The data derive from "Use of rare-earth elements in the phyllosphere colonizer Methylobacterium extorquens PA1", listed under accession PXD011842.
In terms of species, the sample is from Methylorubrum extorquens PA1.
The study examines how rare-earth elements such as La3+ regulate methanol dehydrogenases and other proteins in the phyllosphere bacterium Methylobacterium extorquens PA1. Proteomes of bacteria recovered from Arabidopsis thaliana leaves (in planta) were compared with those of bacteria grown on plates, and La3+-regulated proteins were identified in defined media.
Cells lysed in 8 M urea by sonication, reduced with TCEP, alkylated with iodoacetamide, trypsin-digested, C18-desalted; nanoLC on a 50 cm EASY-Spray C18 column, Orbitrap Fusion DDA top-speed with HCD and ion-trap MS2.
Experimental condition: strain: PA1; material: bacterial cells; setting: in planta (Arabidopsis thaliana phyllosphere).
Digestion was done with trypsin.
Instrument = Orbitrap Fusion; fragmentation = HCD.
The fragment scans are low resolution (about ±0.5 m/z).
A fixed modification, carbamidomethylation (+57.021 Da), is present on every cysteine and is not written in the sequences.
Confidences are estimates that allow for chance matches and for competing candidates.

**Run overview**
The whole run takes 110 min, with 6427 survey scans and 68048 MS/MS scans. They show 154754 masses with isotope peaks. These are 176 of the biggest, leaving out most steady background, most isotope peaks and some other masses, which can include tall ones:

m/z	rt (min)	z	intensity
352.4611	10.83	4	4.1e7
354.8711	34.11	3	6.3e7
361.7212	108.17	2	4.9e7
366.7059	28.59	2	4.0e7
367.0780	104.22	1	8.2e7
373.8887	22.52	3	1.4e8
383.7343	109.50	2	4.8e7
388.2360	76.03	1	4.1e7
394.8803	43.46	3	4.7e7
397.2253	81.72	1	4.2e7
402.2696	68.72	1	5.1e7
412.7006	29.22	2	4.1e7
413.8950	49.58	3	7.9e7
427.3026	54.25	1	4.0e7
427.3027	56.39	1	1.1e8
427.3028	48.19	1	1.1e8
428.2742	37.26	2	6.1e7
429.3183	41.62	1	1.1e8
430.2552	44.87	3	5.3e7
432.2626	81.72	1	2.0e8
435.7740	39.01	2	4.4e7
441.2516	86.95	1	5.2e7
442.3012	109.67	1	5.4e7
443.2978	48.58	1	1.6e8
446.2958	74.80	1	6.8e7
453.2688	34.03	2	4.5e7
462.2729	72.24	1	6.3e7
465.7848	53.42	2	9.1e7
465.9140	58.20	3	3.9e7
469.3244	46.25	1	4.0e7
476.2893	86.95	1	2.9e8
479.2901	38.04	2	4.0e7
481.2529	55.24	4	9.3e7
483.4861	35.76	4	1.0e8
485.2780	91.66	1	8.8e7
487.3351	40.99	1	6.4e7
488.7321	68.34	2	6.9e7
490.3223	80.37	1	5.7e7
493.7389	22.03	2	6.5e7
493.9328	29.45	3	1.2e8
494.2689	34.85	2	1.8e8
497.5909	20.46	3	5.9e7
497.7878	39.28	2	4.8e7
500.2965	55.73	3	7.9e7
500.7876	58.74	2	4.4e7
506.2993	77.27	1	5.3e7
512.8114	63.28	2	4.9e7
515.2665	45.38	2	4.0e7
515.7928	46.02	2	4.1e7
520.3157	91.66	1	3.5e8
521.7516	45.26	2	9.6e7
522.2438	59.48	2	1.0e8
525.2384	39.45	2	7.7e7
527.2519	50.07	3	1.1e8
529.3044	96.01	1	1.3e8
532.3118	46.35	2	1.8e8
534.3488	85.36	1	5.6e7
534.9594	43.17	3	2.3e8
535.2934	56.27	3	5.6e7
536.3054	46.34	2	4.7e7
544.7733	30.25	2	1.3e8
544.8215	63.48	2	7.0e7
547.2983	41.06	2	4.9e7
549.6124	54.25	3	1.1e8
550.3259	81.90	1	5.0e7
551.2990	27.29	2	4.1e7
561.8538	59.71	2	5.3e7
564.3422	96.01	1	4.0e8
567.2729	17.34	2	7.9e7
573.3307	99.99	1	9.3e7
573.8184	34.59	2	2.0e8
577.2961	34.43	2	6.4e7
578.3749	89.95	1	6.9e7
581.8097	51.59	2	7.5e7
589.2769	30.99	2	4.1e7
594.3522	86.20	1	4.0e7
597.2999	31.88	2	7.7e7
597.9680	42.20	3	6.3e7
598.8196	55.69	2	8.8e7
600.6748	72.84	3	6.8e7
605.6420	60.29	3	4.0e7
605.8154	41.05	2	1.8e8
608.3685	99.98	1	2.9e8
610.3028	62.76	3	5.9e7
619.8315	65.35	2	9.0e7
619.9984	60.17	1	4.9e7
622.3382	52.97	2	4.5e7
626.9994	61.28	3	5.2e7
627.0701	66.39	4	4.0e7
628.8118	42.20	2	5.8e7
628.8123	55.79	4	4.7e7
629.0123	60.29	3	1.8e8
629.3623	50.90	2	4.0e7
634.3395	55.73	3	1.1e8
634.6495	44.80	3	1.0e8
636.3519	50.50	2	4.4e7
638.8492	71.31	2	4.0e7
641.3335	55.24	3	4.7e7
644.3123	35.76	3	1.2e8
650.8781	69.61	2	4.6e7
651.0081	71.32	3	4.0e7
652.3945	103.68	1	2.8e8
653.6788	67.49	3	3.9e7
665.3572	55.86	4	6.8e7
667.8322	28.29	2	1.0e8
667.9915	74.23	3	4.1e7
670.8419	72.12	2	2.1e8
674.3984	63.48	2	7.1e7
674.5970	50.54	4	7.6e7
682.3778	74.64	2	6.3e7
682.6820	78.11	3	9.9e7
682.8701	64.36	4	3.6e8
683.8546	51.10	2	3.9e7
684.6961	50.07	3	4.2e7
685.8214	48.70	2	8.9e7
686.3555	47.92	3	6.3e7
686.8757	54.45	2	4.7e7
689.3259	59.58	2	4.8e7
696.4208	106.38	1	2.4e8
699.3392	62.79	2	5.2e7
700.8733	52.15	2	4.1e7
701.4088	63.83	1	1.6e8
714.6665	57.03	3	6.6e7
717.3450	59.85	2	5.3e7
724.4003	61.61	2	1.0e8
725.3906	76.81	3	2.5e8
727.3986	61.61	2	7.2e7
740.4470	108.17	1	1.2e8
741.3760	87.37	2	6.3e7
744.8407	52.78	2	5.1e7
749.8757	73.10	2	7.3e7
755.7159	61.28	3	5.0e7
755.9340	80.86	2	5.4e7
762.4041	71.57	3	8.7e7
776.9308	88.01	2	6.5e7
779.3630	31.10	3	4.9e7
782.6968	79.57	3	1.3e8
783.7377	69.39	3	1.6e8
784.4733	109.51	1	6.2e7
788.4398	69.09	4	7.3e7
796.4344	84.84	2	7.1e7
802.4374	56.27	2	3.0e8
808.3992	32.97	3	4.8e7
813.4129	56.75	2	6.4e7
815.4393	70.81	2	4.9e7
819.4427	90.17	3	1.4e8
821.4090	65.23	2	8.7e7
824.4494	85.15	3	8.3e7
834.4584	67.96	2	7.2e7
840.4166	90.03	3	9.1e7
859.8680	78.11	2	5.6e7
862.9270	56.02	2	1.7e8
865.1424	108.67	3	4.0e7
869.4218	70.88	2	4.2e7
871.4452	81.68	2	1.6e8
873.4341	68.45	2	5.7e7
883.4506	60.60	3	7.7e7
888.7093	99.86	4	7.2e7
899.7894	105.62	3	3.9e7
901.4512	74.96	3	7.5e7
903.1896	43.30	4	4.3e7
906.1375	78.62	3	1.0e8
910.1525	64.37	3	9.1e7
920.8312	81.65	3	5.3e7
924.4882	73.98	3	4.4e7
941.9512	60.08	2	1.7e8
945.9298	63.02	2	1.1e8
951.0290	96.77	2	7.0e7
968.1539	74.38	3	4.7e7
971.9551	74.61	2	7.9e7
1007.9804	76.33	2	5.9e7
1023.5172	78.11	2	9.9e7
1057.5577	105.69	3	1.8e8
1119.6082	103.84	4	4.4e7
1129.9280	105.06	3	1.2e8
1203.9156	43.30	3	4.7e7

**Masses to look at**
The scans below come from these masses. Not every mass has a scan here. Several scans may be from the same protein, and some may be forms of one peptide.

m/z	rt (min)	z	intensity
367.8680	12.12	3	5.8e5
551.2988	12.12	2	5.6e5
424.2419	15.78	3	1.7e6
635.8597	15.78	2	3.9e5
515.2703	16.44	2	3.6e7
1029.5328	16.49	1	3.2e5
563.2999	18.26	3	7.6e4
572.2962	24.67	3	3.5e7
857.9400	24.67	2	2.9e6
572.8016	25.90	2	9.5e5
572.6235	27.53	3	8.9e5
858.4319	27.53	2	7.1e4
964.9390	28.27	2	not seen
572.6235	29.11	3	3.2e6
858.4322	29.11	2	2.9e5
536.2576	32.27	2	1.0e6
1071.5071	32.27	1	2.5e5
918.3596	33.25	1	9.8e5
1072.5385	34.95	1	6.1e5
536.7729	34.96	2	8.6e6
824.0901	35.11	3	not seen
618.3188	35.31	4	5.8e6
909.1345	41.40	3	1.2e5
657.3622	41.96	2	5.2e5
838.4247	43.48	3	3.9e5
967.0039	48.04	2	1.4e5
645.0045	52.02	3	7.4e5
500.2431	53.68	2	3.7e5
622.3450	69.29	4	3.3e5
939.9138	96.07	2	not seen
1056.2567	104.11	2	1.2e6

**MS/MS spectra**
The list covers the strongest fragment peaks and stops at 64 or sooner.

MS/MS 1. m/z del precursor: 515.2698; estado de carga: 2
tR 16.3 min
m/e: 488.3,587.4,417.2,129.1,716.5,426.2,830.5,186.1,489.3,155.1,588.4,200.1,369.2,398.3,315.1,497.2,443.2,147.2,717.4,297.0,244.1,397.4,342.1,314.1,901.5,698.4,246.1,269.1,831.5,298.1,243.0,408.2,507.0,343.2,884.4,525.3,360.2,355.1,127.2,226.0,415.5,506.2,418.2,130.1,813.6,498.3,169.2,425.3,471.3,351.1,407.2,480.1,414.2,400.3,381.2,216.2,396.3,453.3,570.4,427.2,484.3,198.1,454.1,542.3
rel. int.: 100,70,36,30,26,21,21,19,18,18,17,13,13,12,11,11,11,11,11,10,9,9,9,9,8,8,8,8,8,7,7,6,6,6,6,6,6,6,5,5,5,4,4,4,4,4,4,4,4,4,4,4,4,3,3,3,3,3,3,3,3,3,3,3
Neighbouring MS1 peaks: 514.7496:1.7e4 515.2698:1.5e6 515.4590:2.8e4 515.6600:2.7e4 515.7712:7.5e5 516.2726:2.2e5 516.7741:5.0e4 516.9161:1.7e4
Peak assignments: 147.2: y1; 246.1: y2; 360.2: y3; 417.2: y4; 488.3: y5; 587.4: y6; 716.5: y7; 830.5: y8; 901.5: y9; 129.1: b2; 200.1: b3; 314.1: b4; 443.2: b5; 542.3: b6; 400.3: y4-NH3; 471.3: y5-NH3; 570.4: y6-NH3; 698.4: y7-H2O; 884.4: y9-NH3; 297.0: b4-NH3; 425.3: b5-H2O; 426.2: b5-NH3; 525.3: b6-NH3; 418.2: y4 M+1; 427.2: b5-NH3 M+1; 489.3: y5 M+1; 588.4: y6 M+1; 717.4: y7 M+1; 831.5: y8 M+1
Proposed peptide: GAANEVAGNVK (99%)

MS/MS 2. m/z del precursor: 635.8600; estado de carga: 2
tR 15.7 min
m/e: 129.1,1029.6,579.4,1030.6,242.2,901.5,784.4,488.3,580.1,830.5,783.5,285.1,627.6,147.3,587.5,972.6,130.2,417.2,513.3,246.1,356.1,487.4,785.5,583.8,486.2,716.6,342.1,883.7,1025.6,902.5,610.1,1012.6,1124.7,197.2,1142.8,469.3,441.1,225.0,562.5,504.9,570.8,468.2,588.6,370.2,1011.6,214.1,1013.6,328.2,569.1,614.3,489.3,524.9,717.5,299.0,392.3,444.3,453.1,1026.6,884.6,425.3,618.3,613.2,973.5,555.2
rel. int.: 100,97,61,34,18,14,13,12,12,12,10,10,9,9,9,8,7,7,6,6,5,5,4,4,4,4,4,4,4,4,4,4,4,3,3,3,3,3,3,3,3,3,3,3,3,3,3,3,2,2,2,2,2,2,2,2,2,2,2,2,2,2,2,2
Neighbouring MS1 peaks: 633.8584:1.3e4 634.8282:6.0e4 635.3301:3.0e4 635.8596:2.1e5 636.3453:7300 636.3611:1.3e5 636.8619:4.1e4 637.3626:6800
Relative to scan 1, the neutral mass is about 241.18 Da heavier. The peaks in common include scan 1's y1, y2, y4, y5, y6, y7, y8 and y9. Moved by the same mass: that scan's b2 to 370.2 (b4 here), b6 to 783.5 (b8 here).
Peak assignments: 147.3: y1; 246.1: y2; 417.2: y4; 488.3: y5; 587.5: y6; 716.6: y7; 830.5: y8; 901.5: y9; 972.6: y10; 1029.6: y11; 579.4: y12++; 242.2: b2; 370.2: b4; 783.5: b8; 1025.6: b11; 1124.7: b12; 129.1: y1-H2O; 1011.6: y11-H2O; 1012.6: y11-NH3; 489.3: y5 M+1; 588.6: y6 M+1; 717.5: y7 M+1; 902.5: y9 M+1; 973.5: y10 M+1; 1013.6: y11-NH3 M+1; 1026.6: b11 M+1; 1030.6: y11 M+1
Proposed peptide: IKGAANEVAGNVK (99%)

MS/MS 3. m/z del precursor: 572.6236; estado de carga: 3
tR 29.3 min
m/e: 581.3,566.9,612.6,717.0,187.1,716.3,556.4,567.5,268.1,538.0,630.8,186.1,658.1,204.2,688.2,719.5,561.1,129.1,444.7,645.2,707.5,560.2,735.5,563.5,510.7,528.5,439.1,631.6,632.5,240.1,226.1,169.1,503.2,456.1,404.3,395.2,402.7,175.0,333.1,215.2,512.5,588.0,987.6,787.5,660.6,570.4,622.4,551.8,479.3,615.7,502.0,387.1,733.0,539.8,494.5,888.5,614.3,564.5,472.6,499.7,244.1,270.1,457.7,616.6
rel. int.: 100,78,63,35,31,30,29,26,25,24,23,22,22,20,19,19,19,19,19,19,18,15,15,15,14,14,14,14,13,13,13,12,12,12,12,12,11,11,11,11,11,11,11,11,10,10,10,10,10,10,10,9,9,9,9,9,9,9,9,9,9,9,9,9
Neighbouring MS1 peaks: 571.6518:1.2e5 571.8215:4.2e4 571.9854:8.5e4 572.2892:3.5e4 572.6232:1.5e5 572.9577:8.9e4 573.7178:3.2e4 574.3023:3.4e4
Peak assignments: 204.2: y2; 333.1: y3; 404.3: y4; 645.2: y6; 888.5: y8; 444.7: y8++; 581.3: y11++; 630.8: y12++; 688.2: y13++; 716.3: y14++; 186.1: b2; 456.1: b5; 129.1: y1-H2O; 187.1: y2-NH3; 169.1: b2-NH3; 387.1: y4-NH3 or y7++; 566.9: prec-H2O+++
Proposed peptide: QGVGNVTGN[Deamidated]DKLQAEGK (90%) or Q[Deamidated]GVGNVTGNDKLQAEGK (5%)

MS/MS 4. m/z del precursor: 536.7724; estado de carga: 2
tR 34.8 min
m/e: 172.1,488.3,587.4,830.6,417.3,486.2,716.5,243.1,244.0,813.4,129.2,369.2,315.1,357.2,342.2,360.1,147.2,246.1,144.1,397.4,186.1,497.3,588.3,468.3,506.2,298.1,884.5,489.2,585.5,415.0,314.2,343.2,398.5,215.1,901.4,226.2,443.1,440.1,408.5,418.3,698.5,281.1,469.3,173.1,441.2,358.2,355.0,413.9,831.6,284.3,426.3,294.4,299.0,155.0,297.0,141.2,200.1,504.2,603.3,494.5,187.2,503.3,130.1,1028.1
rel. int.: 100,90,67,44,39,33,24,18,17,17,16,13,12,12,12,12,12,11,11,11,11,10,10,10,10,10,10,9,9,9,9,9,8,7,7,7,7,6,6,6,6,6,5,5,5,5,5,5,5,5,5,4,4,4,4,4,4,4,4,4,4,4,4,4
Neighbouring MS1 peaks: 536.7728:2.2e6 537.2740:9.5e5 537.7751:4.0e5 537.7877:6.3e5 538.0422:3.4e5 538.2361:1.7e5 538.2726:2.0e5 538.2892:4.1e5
Compared with scan 1, this peptide measures about 43.01 Da heavier. Recurring here: that scan's y2, y3, y4, y5, y6, y7, y8 and y9. Moved by the same mass: that scan's b2 to 172.1, b3 to 243.1, b4 to 357.2, b5 to 486.2.
Peak assignments: 147.2: y1; 246.1: y2; 360.1: y3; 417.3: y4; 488.3: y5; 587.4: y6; 294.4: y6++; 716.5: y7; 830.6: y8; 901.4: y9; 172.1: b2; 243.1: b3; 357.2: b4; 486.2: b5; 129.2: y1-H2O; 342.2: y3-H2O; 698.5: y7-H2O; 813.4: y8-NH3; 884.5: y9-NH3; 155.0: b2-NH3; 468.3: b5-H2O; 144.1: a2; 215.1: a3; 418.3: y4 M+1; 489.2: y5 M+1; 588.3: y6 M+1; 831.6: y8 M+1
Proposed peptide: [Carbamyl]-GAANEVAGNVK (85%)

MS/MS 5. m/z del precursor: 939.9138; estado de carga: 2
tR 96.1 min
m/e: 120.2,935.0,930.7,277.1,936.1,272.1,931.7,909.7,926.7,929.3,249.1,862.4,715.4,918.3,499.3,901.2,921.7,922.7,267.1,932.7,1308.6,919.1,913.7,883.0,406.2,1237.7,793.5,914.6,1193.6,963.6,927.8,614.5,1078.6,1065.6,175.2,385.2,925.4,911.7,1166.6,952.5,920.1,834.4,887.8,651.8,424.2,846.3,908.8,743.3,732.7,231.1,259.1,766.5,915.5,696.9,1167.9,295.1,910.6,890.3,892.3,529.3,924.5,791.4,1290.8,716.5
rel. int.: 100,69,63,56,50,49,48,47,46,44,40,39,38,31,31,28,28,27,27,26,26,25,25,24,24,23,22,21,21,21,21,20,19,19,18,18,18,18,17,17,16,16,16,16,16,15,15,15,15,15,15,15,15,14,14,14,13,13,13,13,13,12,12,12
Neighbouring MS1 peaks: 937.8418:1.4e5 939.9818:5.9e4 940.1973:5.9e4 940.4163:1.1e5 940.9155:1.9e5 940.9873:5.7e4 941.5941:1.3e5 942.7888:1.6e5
Peak assignments: 175.2: y1; 272.1: y2; 385.2: y3; 499.3: y4; 715.4: y6; 862.4: y7; 963.6: y8; 1078.6: y9; 1193.6: y10; 1308.6: y11; 277.1: b2; 424.2: b3; 259.1: b2-H2O; 406.2: b3-H2O; 249.1: a2; 930.7: prec-H2O++; 120.2: immonium F; 716.5: y6 M+1
Proposed peptide: EFFFDDDTFTDNLPR (99%)

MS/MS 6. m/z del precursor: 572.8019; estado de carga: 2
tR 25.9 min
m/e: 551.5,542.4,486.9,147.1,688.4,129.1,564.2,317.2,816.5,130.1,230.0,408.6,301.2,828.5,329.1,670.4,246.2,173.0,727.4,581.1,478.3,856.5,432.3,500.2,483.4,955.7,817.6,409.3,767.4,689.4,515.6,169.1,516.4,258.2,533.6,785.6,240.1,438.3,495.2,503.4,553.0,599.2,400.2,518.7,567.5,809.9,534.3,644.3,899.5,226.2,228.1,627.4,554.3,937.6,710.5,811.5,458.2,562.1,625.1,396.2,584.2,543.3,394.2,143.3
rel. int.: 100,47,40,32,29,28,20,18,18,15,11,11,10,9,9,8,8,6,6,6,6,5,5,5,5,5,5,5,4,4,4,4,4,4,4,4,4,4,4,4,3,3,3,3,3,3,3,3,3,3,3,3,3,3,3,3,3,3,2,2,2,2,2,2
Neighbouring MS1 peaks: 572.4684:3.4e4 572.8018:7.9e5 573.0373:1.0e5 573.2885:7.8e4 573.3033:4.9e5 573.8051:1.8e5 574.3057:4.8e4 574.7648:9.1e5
Peak assignments: 147.1: y1; 246.2: y2; 317.2: y3; 432.3: y4; 503.4: y5; 688.4: y7; 816.5: y8; 408.6: y8++; 486.9: y10++; 173.0: b1; 230.0: b2; 329.1: b3; 828.5: b8; 899.5: b9; 129.1: y1-H2O; 228.1: y2-H2O; 670.4: y7-H2O; 554.3: b5-NH3; 811.5: b8-NH3; 301.2: a3; 689.4: y7 M+1; 817.6: y8 M+1
Proposed peptide: [Carbamyl]-EGVKNAADAVK (90%)

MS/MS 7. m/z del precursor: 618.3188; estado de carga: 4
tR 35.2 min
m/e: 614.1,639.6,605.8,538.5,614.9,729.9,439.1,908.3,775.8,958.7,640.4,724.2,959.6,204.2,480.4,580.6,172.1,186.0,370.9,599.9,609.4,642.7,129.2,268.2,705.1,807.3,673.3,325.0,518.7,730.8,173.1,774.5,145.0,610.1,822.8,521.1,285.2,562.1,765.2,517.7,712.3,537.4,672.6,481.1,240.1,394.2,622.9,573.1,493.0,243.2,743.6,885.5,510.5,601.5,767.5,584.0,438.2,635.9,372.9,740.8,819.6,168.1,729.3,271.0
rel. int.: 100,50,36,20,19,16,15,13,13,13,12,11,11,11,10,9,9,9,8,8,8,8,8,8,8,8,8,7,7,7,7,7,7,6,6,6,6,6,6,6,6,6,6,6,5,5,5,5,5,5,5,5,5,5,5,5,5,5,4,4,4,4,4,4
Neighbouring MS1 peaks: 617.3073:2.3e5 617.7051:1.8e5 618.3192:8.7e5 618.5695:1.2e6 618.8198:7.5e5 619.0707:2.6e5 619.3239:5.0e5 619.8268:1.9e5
Against scan 3, this peptide measures about 754.40 Da heavier. The peaks in common include scan 3's b2 and y2. Moved by the same mass, divided by the ion's charge: that scan's y11++ to 958.7 (y18++ here).
Peak assignments: 204.2: y2; 774.5: y7; 480.4: y9++; 765.2: y14++; 908.3: y17++; 605.8: y17+++; 958.7: y18++; 639.6: y18+++; 186.0: b2; 285.2: b3; 129.2: y1-H2O; 885.5: y8-NH3; 168.1: b2-H2O; 268.2: b3-NH3; 438.2: b5-H2O; 439.1: b5-NH3; 537.4: b6-H2O; 614.1: prec-H2O++++
Proposed peptide: QGVGNVTGNDKLQAEGKAQELEGK (99%)

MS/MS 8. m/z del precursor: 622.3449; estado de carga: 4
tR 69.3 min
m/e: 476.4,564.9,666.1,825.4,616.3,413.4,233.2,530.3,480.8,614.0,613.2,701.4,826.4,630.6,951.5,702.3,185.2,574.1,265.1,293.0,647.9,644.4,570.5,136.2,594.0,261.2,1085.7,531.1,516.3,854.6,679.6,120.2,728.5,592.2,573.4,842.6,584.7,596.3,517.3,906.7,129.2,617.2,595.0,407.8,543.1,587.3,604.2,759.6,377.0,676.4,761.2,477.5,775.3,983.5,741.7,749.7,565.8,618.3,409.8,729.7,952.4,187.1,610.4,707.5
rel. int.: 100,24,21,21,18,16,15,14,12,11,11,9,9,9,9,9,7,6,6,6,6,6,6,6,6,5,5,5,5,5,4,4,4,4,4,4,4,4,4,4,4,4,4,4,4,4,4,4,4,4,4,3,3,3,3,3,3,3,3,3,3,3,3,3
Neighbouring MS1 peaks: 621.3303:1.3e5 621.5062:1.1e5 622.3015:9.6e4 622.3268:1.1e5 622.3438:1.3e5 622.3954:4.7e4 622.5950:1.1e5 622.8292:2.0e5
Peak assignments: 728.5: y6; 825.4: y7; 413.4: y7++; 1085.7: y9; 480.8: b8++; 530.3: b9++; 630.6: b11++; 666.1: b12++; 564.9: b10-H2O++; 701.4: b13++ or b6-H2O; 120.2: immonium F; 136.2: immonium Y; 826.4: y7 M+1
Proposed peptide: RINPHTIQVSLAAPYPGTFLYK (98%)

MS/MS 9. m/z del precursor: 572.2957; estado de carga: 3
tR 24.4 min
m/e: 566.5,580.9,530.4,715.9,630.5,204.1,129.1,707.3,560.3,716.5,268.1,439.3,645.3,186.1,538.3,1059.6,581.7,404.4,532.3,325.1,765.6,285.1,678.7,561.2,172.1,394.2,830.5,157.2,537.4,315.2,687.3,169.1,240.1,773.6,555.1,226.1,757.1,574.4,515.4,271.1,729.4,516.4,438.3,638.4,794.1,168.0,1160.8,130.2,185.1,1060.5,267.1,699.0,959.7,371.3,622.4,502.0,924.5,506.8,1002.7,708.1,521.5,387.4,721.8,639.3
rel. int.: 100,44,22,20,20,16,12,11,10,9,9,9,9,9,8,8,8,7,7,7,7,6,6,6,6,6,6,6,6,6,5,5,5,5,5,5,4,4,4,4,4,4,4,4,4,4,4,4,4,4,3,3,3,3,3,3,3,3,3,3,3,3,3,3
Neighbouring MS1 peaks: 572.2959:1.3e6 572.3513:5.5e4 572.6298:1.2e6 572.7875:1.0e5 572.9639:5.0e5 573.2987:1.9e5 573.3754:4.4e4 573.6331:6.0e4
Against scan 3, the neutral mass is about 0.98 Da lighter. The peaks in common include that scan's b2, y2, y6, y11++, y12++ and y14++.
Peak assignments: 204.1: y2; 532.3: y5; 645.3: y6; 1059.6: y10; 530.4: y10++; 580.9: y11++; 630.5: y12++; 687.3: y13++; 715.9: y14++; 765.6: y15++; 794.1: y16++; 186.1: b2; 285.1: b3; 129.1: y1-H2O; 315.2: y3-H2O; 168.0: b2-H2O; 169.1: b2-NH3; 268.1: b3-NH3; 438.3: b5-H2O; 439.3: b5-NH3; 538.3: b6-NH3; 638.4: b7-H2O; 707.3: y14-NH3++ or y14-H2O++; 566.5: prec-H2O+++; 1060.5: y10 M+1
Proposed peptide: QGVGNVTGNDKLQAEGK (99%)

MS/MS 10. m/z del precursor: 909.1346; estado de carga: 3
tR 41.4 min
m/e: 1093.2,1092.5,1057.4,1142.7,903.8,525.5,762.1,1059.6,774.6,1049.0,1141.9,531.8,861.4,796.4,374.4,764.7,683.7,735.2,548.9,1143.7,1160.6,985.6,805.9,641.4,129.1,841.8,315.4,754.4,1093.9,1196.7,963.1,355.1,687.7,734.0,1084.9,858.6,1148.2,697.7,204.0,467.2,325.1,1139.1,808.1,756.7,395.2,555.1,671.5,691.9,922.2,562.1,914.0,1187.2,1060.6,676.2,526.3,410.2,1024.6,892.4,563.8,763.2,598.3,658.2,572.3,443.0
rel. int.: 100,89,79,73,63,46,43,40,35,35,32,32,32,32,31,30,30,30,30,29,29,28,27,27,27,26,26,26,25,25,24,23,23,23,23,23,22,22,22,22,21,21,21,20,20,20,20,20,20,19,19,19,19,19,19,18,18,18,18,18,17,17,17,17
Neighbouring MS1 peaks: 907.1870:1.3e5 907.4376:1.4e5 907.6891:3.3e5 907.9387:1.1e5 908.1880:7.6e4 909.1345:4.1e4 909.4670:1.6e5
Relative to scan 9, the neutral mass is about 1010.52 Da heavier. The peaks in common include that scan's y2 and y10. Moved by the same mass: scan 9's b2 to 1196.7 (b13 here).
Peak assignments: 204.0: y2; 1059.6: y10; 1160.6: y11; 922.2: y18++; 1057.4: y21++; 1092.5: y22++; 1141.9: y23++; 762.1: y23+++; 129.1: b2; 443.0: b5; 1196.7: b13; 734.0: b16++; 985.6: y9-NH3; 1060.6: y10 M+1
Proposed peptide: GAANEVAGNVKQGVGNVTGNDKLQAEGK (90%)

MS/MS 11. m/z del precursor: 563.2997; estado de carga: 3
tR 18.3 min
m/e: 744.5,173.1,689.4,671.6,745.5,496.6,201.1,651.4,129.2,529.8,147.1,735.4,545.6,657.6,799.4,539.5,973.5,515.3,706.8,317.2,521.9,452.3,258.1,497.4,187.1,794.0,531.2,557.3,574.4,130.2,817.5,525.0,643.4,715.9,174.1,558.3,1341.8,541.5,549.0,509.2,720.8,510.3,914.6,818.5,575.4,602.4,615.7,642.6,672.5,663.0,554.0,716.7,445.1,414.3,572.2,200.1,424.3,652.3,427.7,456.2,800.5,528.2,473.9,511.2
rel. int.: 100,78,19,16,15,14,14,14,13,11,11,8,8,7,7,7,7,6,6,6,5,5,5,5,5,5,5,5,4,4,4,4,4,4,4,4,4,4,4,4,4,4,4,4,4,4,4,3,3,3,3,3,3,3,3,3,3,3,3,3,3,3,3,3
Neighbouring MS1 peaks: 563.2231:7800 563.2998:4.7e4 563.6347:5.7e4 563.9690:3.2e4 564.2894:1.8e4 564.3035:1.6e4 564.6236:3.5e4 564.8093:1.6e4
Peak assignments: 147.1: y1; 317.2: y3; 574.4: y6; 689.4: y7; 817.5: y8; 973.5: y10; 615.7: y12++; 651.4: y13++; 715.9: y14++; 744.5: y15++; 496.6: y15+++; 794.0: y16++; 529.8: y16+++; 201.1: b2; 258.1: b3; 414.3: y4-H2O; 799.4: y8-H2O; 173.1: a2; 800.5: y8-H2O M+1
Proposed peptide: TVGEAKEGVKN[Deamidated]AADAVK (75%)

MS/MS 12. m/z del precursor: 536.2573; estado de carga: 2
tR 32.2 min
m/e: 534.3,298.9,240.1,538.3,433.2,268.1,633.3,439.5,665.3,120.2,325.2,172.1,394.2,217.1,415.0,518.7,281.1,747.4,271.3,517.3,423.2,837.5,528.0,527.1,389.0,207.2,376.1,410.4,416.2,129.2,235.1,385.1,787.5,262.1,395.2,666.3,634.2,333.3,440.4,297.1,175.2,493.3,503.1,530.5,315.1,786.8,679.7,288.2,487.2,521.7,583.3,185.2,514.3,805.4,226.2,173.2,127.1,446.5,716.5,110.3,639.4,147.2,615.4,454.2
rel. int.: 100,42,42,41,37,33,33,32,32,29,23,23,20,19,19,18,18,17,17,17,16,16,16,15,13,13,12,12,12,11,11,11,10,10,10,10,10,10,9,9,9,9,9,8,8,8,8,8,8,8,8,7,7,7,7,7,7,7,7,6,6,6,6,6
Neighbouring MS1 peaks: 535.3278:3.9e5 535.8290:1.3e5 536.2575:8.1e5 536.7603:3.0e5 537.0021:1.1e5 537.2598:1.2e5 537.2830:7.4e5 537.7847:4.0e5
Peak assignments: 147.2: y1; 262.1: y2; 376.1: y3; 433.2: y4; 534.3: y5; 633.3: y6; 747.4: y7; 268.1: b3; 325.2: b4; 538.3: b6; 639.4: b7; 517.3: y5-NH3; 615.4: y6-H2O; 240.1: a3; 297.1: a4; 527.1: prec-H2O++; 634.2: y6 M+1
Proposed peptide: [Gln->pyro-Glu]-QGVGNVTGNDK (99%)

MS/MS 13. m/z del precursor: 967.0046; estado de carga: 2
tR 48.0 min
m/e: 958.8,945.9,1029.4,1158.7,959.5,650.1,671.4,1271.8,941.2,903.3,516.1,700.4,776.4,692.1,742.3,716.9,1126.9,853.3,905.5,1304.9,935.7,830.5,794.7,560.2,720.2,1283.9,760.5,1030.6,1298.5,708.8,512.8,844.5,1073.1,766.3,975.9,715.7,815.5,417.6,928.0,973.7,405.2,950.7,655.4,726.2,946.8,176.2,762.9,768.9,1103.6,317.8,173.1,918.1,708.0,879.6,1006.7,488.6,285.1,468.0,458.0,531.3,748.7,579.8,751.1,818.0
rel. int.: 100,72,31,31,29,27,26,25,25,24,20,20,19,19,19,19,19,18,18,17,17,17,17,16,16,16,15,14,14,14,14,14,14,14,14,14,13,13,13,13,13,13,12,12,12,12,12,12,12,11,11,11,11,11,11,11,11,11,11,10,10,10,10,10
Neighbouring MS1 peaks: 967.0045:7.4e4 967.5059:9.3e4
Peak assignments: 830.5: y8; 1029.4: y11; 776.4: b7; 1103.6: b11; 958.8: prec-NH3++
Proposed peptide: [Carbamyl]-SSTTDKIKGAANEVAGNVK (30%)

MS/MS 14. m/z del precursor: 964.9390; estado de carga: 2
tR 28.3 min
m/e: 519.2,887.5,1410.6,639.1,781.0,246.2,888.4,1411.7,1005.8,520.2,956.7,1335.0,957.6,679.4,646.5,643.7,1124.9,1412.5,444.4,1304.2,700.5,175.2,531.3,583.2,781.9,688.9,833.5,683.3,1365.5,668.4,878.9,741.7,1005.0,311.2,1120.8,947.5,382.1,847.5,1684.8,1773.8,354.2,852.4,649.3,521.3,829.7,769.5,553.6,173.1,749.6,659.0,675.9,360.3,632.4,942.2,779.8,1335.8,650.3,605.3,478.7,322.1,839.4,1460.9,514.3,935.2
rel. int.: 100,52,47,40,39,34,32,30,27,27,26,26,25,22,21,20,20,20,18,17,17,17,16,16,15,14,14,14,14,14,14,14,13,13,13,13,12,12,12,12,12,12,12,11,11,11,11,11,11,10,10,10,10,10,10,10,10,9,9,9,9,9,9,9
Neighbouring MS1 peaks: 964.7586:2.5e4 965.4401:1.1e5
Peak assignments: none made
Proposed peptide: no confident match

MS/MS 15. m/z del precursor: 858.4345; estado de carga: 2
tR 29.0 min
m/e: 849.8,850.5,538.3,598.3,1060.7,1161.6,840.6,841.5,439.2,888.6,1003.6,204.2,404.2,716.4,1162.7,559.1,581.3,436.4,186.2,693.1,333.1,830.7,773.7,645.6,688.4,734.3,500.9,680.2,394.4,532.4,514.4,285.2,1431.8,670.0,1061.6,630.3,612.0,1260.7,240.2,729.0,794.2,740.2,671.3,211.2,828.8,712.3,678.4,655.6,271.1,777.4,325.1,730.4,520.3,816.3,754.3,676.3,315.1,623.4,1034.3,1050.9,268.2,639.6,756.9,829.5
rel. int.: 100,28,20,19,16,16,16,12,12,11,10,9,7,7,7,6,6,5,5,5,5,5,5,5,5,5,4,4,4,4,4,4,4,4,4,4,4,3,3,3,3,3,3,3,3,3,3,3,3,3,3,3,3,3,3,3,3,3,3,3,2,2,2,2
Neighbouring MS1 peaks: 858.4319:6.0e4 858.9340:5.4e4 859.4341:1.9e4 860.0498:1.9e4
The same neutral mass as scan 3, at another charge and at about the same time. Shared peaks include scan 3's y2, y3, y4, y6, y8 and y14++.
Peak assignments: 204.2: y2; 333.1: y3; 404.2: y4; 532.4: y5; 645.6: y6; 888.6: y8; 1003.6: y9; 1060.7: y10; 1161.6: y11; 1260.7: y12; 1431.8: y14; 716.4: y14++; 285.2: b3; 514.4: y5-H2O; 268.2: b3-NH3; 325.1: b4-NH3; 439.2: b5-NH3; 538.3: b6-NH3; 849.8: prec-H2O++; 1061.6: y10 M+1; 1162.7: y11 M+1
Proposed peptide: QGVGNVTGN[Deamidated]DKLQAEGK (98%)

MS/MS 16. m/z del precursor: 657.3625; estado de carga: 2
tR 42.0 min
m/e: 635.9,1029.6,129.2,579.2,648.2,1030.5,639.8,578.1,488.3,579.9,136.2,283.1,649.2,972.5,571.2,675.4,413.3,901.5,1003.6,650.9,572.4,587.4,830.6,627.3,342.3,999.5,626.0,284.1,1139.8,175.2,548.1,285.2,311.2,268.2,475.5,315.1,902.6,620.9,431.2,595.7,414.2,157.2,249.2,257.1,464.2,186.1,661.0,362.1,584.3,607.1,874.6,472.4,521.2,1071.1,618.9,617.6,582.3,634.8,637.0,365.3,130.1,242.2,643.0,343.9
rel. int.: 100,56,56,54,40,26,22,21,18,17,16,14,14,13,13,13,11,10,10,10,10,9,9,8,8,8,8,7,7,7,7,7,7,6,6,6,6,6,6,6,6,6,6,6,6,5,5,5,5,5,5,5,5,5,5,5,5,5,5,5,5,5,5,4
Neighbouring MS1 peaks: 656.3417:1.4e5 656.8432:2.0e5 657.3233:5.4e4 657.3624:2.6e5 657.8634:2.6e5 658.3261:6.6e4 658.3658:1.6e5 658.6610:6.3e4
Relative to scan 2, this peptide measures about 43.00 Da heavier. Recurring here: scan 2's y5, y6, y8, y9, y10, y11 and y12++. Moved by the same mass: that scan's b4 to 413.3.
Peak assignments: 488.3: y5; 587.4: y6; 830.6: y8; 901.5: y9; 972.5: y10; 1029.6: y11; 579.2: y12++; 157.2: b1; 342.3: b3; 413.3: b4; 268.2: b2-NH3; 129.2: a1 or y1-H2O; 648.2: prec-H2O++; 902.6: y9 M+1; 1030.5: y11 M+1
Proposed peptide: [Carbamyl]-IKGAANEVAGNVK (85%)

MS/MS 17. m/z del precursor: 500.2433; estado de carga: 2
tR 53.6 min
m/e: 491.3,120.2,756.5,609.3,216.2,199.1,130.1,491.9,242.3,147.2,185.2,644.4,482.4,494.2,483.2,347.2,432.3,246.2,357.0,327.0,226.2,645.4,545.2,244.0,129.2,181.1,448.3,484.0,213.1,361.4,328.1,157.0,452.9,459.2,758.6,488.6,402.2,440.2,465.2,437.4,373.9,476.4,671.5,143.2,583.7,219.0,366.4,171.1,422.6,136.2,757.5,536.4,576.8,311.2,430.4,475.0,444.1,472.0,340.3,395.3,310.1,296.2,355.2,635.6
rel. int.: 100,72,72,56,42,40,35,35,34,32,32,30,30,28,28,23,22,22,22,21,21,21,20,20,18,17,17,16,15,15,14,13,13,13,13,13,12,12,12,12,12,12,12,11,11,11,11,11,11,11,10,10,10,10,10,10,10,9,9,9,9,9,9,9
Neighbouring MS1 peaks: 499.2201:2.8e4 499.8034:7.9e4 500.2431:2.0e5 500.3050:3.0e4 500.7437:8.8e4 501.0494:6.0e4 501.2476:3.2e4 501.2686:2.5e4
Peak assignments: 147.2: y1; 246.2: y2; 347.2: y3; 494.2: y4; 609.3: y5; 756.5: y6; 244.0: b2; 226.2: b2-H2O; 216.2: a2; 491.3: prec-H2O++; 120.2: immonium F; 757.5: y6 M+1
Proposed peptide: NEFDFTVK (99%)

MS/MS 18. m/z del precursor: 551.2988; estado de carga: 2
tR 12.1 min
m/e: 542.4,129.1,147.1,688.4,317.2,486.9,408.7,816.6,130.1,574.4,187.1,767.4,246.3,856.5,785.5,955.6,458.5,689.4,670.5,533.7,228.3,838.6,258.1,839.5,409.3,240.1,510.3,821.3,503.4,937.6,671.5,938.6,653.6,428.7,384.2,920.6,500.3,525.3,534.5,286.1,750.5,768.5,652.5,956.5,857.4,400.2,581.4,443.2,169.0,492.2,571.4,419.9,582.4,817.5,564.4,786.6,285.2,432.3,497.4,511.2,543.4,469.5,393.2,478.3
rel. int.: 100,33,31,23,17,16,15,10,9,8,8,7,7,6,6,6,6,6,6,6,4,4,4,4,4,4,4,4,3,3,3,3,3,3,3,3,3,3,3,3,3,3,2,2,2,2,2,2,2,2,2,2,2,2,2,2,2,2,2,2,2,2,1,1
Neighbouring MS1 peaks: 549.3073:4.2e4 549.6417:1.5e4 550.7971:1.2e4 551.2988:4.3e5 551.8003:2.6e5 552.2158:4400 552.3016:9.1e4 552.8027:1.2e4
Compared with scan 6, this peptide measures about 43.01 Da lighter. Shared peaks include scan 6's y2, y3, y4, y5, y7, y8, y8++ and y10++. Moved by the same mass: scan 6's b2 to 187.1, b3 to 286.1, b8 to 785.5, b9 to 856.5.
Peak assignments: 147.1: y1; 246.3: y2; 317.2: y3; 432.3: y4; 503.4: y5; 574.4: y6; 688.4: y7; 816.6: y8; 408.7: y8++; 486.9: y10++; 187.1: b2; 286.1: b3; 785.5: b8; 856.5: b9; 129.1: y1-H2O; 228.3: y2-H2O; 169.0: b2-H2O; 510.3: b5-H2O; 581.4: b6-H2O; 652.5: b7-H2O; 767.4: b8-H2O; 937.6: b10-H2O; 258.1: a3; 571.4: a6; 542.4: prec-H2O++; 511.2: b5-H2O M+1; 689.4: y7 M+1; 786.6: b8 M+1; 817.5: y8 M+1; 857.4: b9 M+1
Proposed peptide: EGVKNAADAVK (99%)

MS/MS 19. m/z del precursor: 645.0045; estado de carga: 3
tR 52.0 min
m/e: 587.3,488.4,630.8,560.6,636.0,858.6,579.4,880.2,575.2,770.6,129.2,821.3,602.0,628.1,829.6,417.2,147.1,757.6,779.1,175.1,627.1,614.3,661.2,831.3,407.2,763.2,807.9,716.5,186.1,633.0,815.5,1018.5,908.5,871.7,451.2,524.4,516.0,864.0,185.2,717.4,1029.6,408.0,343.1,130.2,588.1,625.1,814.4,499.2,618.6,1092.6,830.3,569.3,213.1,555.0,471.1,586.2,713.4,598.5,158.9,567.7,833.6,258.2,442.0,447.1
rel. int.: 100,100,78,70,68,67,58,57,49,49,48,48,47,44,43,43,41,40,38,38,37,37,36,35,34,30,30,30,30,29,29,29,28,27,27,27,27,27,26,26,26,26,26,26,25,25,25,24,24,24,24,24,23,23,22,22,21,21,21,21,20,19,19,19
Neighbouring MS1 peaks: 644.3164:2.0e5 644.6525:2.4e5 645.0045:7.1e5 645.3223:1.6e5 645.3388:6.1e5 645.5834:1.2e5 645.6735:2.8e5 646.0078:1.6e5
Relative to scan 16, this peptide measures about 619.28 Da heavier. Recurring here: that scan's y5, y6, y11 and y12++.
Peak assignments: 147.1: y1; 417.2: y4; 488.4: y5; 587.3: y6; 716.5: y7; 451.2: y9++; 1029.6: y11; 579.4: y12++; 636.0: y13++; 779.1: y15++; 829.6: y16++; 880.2: y17++; 175.1: b2; 129.2: y1-H2O; 569.3: y6-H2O
Proposed peptide: SSTTDK[Carbamyl]IKGAANEVAGNVK (80%) or SSTTDKIK[Carbamyl]GAANEVAGNVK (5%)

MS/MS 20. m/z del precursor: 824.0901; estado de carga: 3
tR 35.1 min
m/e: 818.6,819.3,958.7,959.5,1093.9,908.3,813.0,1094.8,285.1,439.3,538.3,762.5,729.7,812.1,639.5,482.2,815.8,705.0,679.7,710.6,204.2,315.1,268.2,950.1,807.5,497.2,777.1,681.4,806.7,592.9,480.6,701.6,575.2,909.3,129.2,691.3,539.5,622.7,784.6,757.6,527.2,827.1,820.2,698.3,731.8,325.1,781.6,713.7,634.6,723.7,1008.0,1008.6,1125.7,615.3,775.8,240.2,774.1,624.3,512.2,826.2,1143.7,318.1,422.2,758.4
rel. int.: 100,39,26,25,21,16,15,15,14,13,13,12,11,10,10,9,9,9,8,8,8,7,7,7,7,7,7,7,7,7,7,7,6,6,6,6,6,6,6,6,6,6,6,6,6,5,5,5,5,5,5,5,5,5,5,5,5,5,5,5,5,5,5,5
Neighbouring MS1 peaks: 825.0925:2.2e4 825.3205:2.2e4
The same neutral mass as scan 7, in a different charge state and at about the same time. Shared peaks include that scan's b3, y2, y17++, y18++ and y18+++.
Peak assignments: 204.2: y2; 575.2: y5; 908.3: y17++; 958.7: y18++; 639.5: y18+++; 1008.0: y19++; 710.6: y20+++; 1093.9: y21++; 729.7: y21+++; 762.5: y22+++; 285.1: b3; 315.1: y3-H2O; 268.2: b3-NH3; 439.3: b5-NH3; 538.3: b6-NH3; 539.5: b6-NH3 M+1
Proposed peptide: QGVGNVTGNDKLQAEGKAQELEGK (90%)

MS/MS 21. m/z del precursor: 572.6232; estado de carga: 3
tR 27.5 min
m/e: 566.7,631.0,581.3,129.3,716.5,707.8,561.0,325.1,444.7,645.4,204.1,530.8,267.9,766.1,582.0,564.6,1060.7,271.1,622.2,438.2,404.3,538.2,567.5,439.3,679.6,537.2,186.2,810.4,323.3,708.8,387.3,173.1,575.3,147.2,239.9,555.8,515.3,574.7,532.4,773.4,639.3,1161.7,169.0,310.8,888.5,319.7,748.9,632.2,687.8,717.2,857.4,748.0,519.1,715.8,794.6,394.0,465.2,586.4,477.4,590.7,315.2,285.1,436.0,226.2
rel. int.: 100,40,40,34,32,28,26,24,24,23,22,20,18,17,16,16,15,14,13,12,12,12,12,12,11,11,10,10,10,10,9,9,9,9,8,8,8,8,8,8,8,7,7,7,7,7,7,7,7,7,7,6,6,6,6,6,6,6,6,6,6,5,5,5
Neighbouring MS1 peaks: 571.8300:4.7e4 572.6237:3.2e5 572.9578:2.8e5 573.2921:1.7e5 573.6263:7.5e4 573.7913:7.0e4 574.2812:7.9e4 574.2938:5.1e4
Same precursor as scan 3, but 2 min earlier. Shared peaks include that scan's y4, y6, y8, y8++, y11++, y12++, y13++ and y14++.
Peak assignments: 147.2: y1; 204.1: y2; 404.3: y4; 532.4: y5; 645.4: y6; 323.3: y6++; 773.4: y7; 888.5: y8; 444.7: y8++; 1060.7: y10; 530.8: y10++; 1161.7: y11; 581.3: y11++; 631.0: y12++; 687.8: y13++; 716.5: y14++; 766.1: y15++; 794.6: y16++; 285.1: b3; 129.3: y1-H2O; 315.2: y3-H2O; 515.3: y5-NH3; 169.0: b2-NH3; 325.1: b4-NH3; 438.2: b5-H2O; 537.2: b6-H2O; 538.2: b6-NH3; 639.3: b7-NH3; 810.4: b9-H2O; 748.0: b15-H2O++; 186.2: b2 or y2-H2O; 387.3: y7++ or y4-NH3; 566.7: prec-H2O+++
Proposed peptide: QGVGNVTGN[Deamidated]DKLQAEGK (98%)

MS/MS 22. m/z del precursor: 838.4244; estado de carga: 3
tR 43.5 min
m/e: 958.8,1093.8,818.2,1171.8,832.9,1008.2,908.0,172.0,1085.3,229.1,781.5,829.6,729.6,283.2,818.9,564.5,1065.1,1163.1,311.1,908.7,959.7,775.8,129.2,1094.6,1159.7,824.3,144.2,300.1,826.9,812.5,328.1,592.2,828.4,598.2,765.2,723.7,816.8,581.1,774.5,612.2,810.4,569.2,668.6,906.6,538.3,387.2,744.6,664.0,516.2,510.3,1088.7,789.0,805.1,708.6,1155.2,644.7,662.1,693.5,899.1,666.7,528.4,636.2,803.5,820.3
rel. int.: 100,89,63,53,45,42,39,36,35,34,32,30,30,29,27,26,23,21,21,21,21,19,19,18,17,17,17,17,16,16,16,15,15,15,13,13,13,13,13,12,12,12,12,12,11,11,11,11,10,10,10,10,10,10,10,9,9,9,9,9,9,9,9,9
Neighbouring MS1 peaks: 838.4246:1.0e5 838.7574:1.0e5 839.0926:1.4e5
Relative to scan 20, the neutral mass is about 43.00 Da heavier. Shared peaks include that scan's y17++, y18++, y19++, y21++ and y21+++. Moved by the same mass: that scan's b3 to 328.1.
Peak assignments: 774.5: y7; 1088.7: y10; 1159.7: y11; 644.7: y12++; 765.2: y14++; 908.0: y17++; 958.8: y18++; 1008.2: y19++; 1065.1: y20++; 1093.8: y21++; 729.6: y21+++; 1171.8: y23++; 781.5: y23+++; 172.0: b1; 229.1: b2; 328.1: b3; 598.2: b6; 129.2: y1-H2O; 311.1: b3-NH3; 144.2: a1; 832.9: prec-H2O+++
Proposed peptide: [Carbamyl]-QGVGNVTGNDKLQAEGKAQELEGK (90%)

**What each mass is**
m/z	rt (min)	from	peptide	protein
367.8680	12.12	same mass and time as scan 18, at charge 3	EGVKNAADAVK	CsbD family protein (A0A1S1P5K7)
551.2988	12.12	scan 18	EGVKNAADAVK	CsbD family protein (A0A1S1P5K7)
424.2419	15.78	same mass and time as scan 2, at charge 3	IKGAANEVAGNVK	CsbD family protein (A0A1S1P5K7)
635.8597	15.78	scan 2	IKGAANEVAGNVK	CsbD family protein (A0A1S1P5K7)
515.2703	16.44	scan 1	GAANEVAGNVK	CsbD family protein (A0A1S1P5K7)
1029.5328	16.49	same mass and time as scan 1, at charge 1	GAANEVAGNVK	CsbD family protein (A0A1S1P5K7)
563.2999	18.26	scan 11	TVGEAKEGVKN[Deamidated]AADAVK (uncertain)	CsbD family protein (A0A1S1P5K7), if the peptide is right
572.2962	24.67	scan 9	QGVGNVTGNDKLQAEGK	CsbD family protein (A0A1S1P5K7)
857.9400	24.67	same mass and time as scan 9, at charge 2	QGVGNVTGNDKLQAEGK	CsbD family protein (A0A1S1P5K7)
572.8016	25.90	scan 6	[Carbamyl]-EGVKNAADAVK	CsbD family protein (A0A1S1P5K7)
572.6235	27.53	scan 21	QGVGNVTGN[Deamidated]DKLQAEGK	CsbD family protein (A0A1S1P5K7)
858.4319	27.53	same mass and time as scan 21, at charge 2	QGVGNVTGN[Deamidated]DKLQAEGK	CsbD family protein (A0A1S1P5K7)
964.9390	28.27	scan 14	not assigned	-
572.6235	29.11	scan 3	QGVGNVTGN[Deamidated]DKLQAEGK (site uncertain)	CsbD family protein (A0A1S1P5K7)
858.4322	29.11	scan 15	QGVGNVTGN[Deamidated]DKLQAEGK	CsbD family protein (A0A1S1P5K7)
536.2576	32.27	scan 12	[Gln->pyro-Glu]-QGVGNVTGNDK	CsbD family protein (A0A1S1P5K7)
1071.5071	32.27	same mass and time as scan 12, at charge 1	[Gln->pyro-Glu]-QGVGNVTGNDK	CsbD family protein (A0A1S1P5K7)
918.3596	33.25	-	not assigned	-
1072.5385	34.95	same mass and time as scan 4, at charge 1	[Carbamyl]-GAANEVAGNVK	CsbD family protein (A0A1S1P5K7)
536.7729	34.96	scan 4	[Carbamyl]-GAANEVAGNVK	CsbD family protein (A0A1S1P5K7)
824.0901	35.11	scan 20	QGVGNVTGNDKLQAEGKAQELEGK	CsbD family protein (A0A1S1P5K7)
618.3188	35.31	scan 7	QGVGNVTGNDKLQAEGKAQELEGK	CsbD family protein (A0A1S1P5K7)
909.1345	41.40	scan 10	GAANEVAGNVKQGVGNVTGNDKLQAEGK	CsbD family protein (A0A1S1P5K7)
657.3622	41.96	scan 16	[Carbamyl]-IKGAANEVAGNVK	CsbD family protein (A0A1S1P5K7)
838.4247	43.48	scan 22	[Carbamyl]-QGVGNVTGNDKLQAEGKAQELEGK	CsbD family protein (A0A1S1P5K7)
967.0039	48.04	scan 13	[Carbamyl]-SSTTDKIKGAANEVAGNVK (only a guess)	CsbD family protein (A0A1S1P5K7), if the peptide is right
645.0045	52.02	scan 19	SSTTDK[Carbamyl]IKGAANEVAGNVK (site uncertain)	CsbD family protein (A0A1S1P5K7)
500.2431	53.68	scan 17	NEFDFTVK	hpnJ
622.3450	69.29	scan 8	RINPHTIQVSLAAPYPGTFLYK	hpnJ
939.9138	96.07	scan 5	EFFFDDDTFTDNLPR	hpnJ
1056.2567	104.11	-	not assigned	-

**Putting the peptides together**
- Scans 1, 2, 3, 4, 6, 7, 9, 10, 12, 15, 16, 18, 19, 20, 21 and 22: 8 peptides of CsbD family protein (BK022_12065, A0A1S1P5K7, Methylorubrum extorquens). These scans cover residues 2-44 and 54-64 of its 67 residues. Scans 11 and 13 may belong here too.
- Scans 5, 8 and 17: 3 peptides of Hopanoid biosynthesis associated radical SAM protein HpnJ (hpnJ, A0A1S1P5S0, Methylorubrum extorquens). These scans cover residues 127-134, 248-262 and 364-385 of its 474 residues.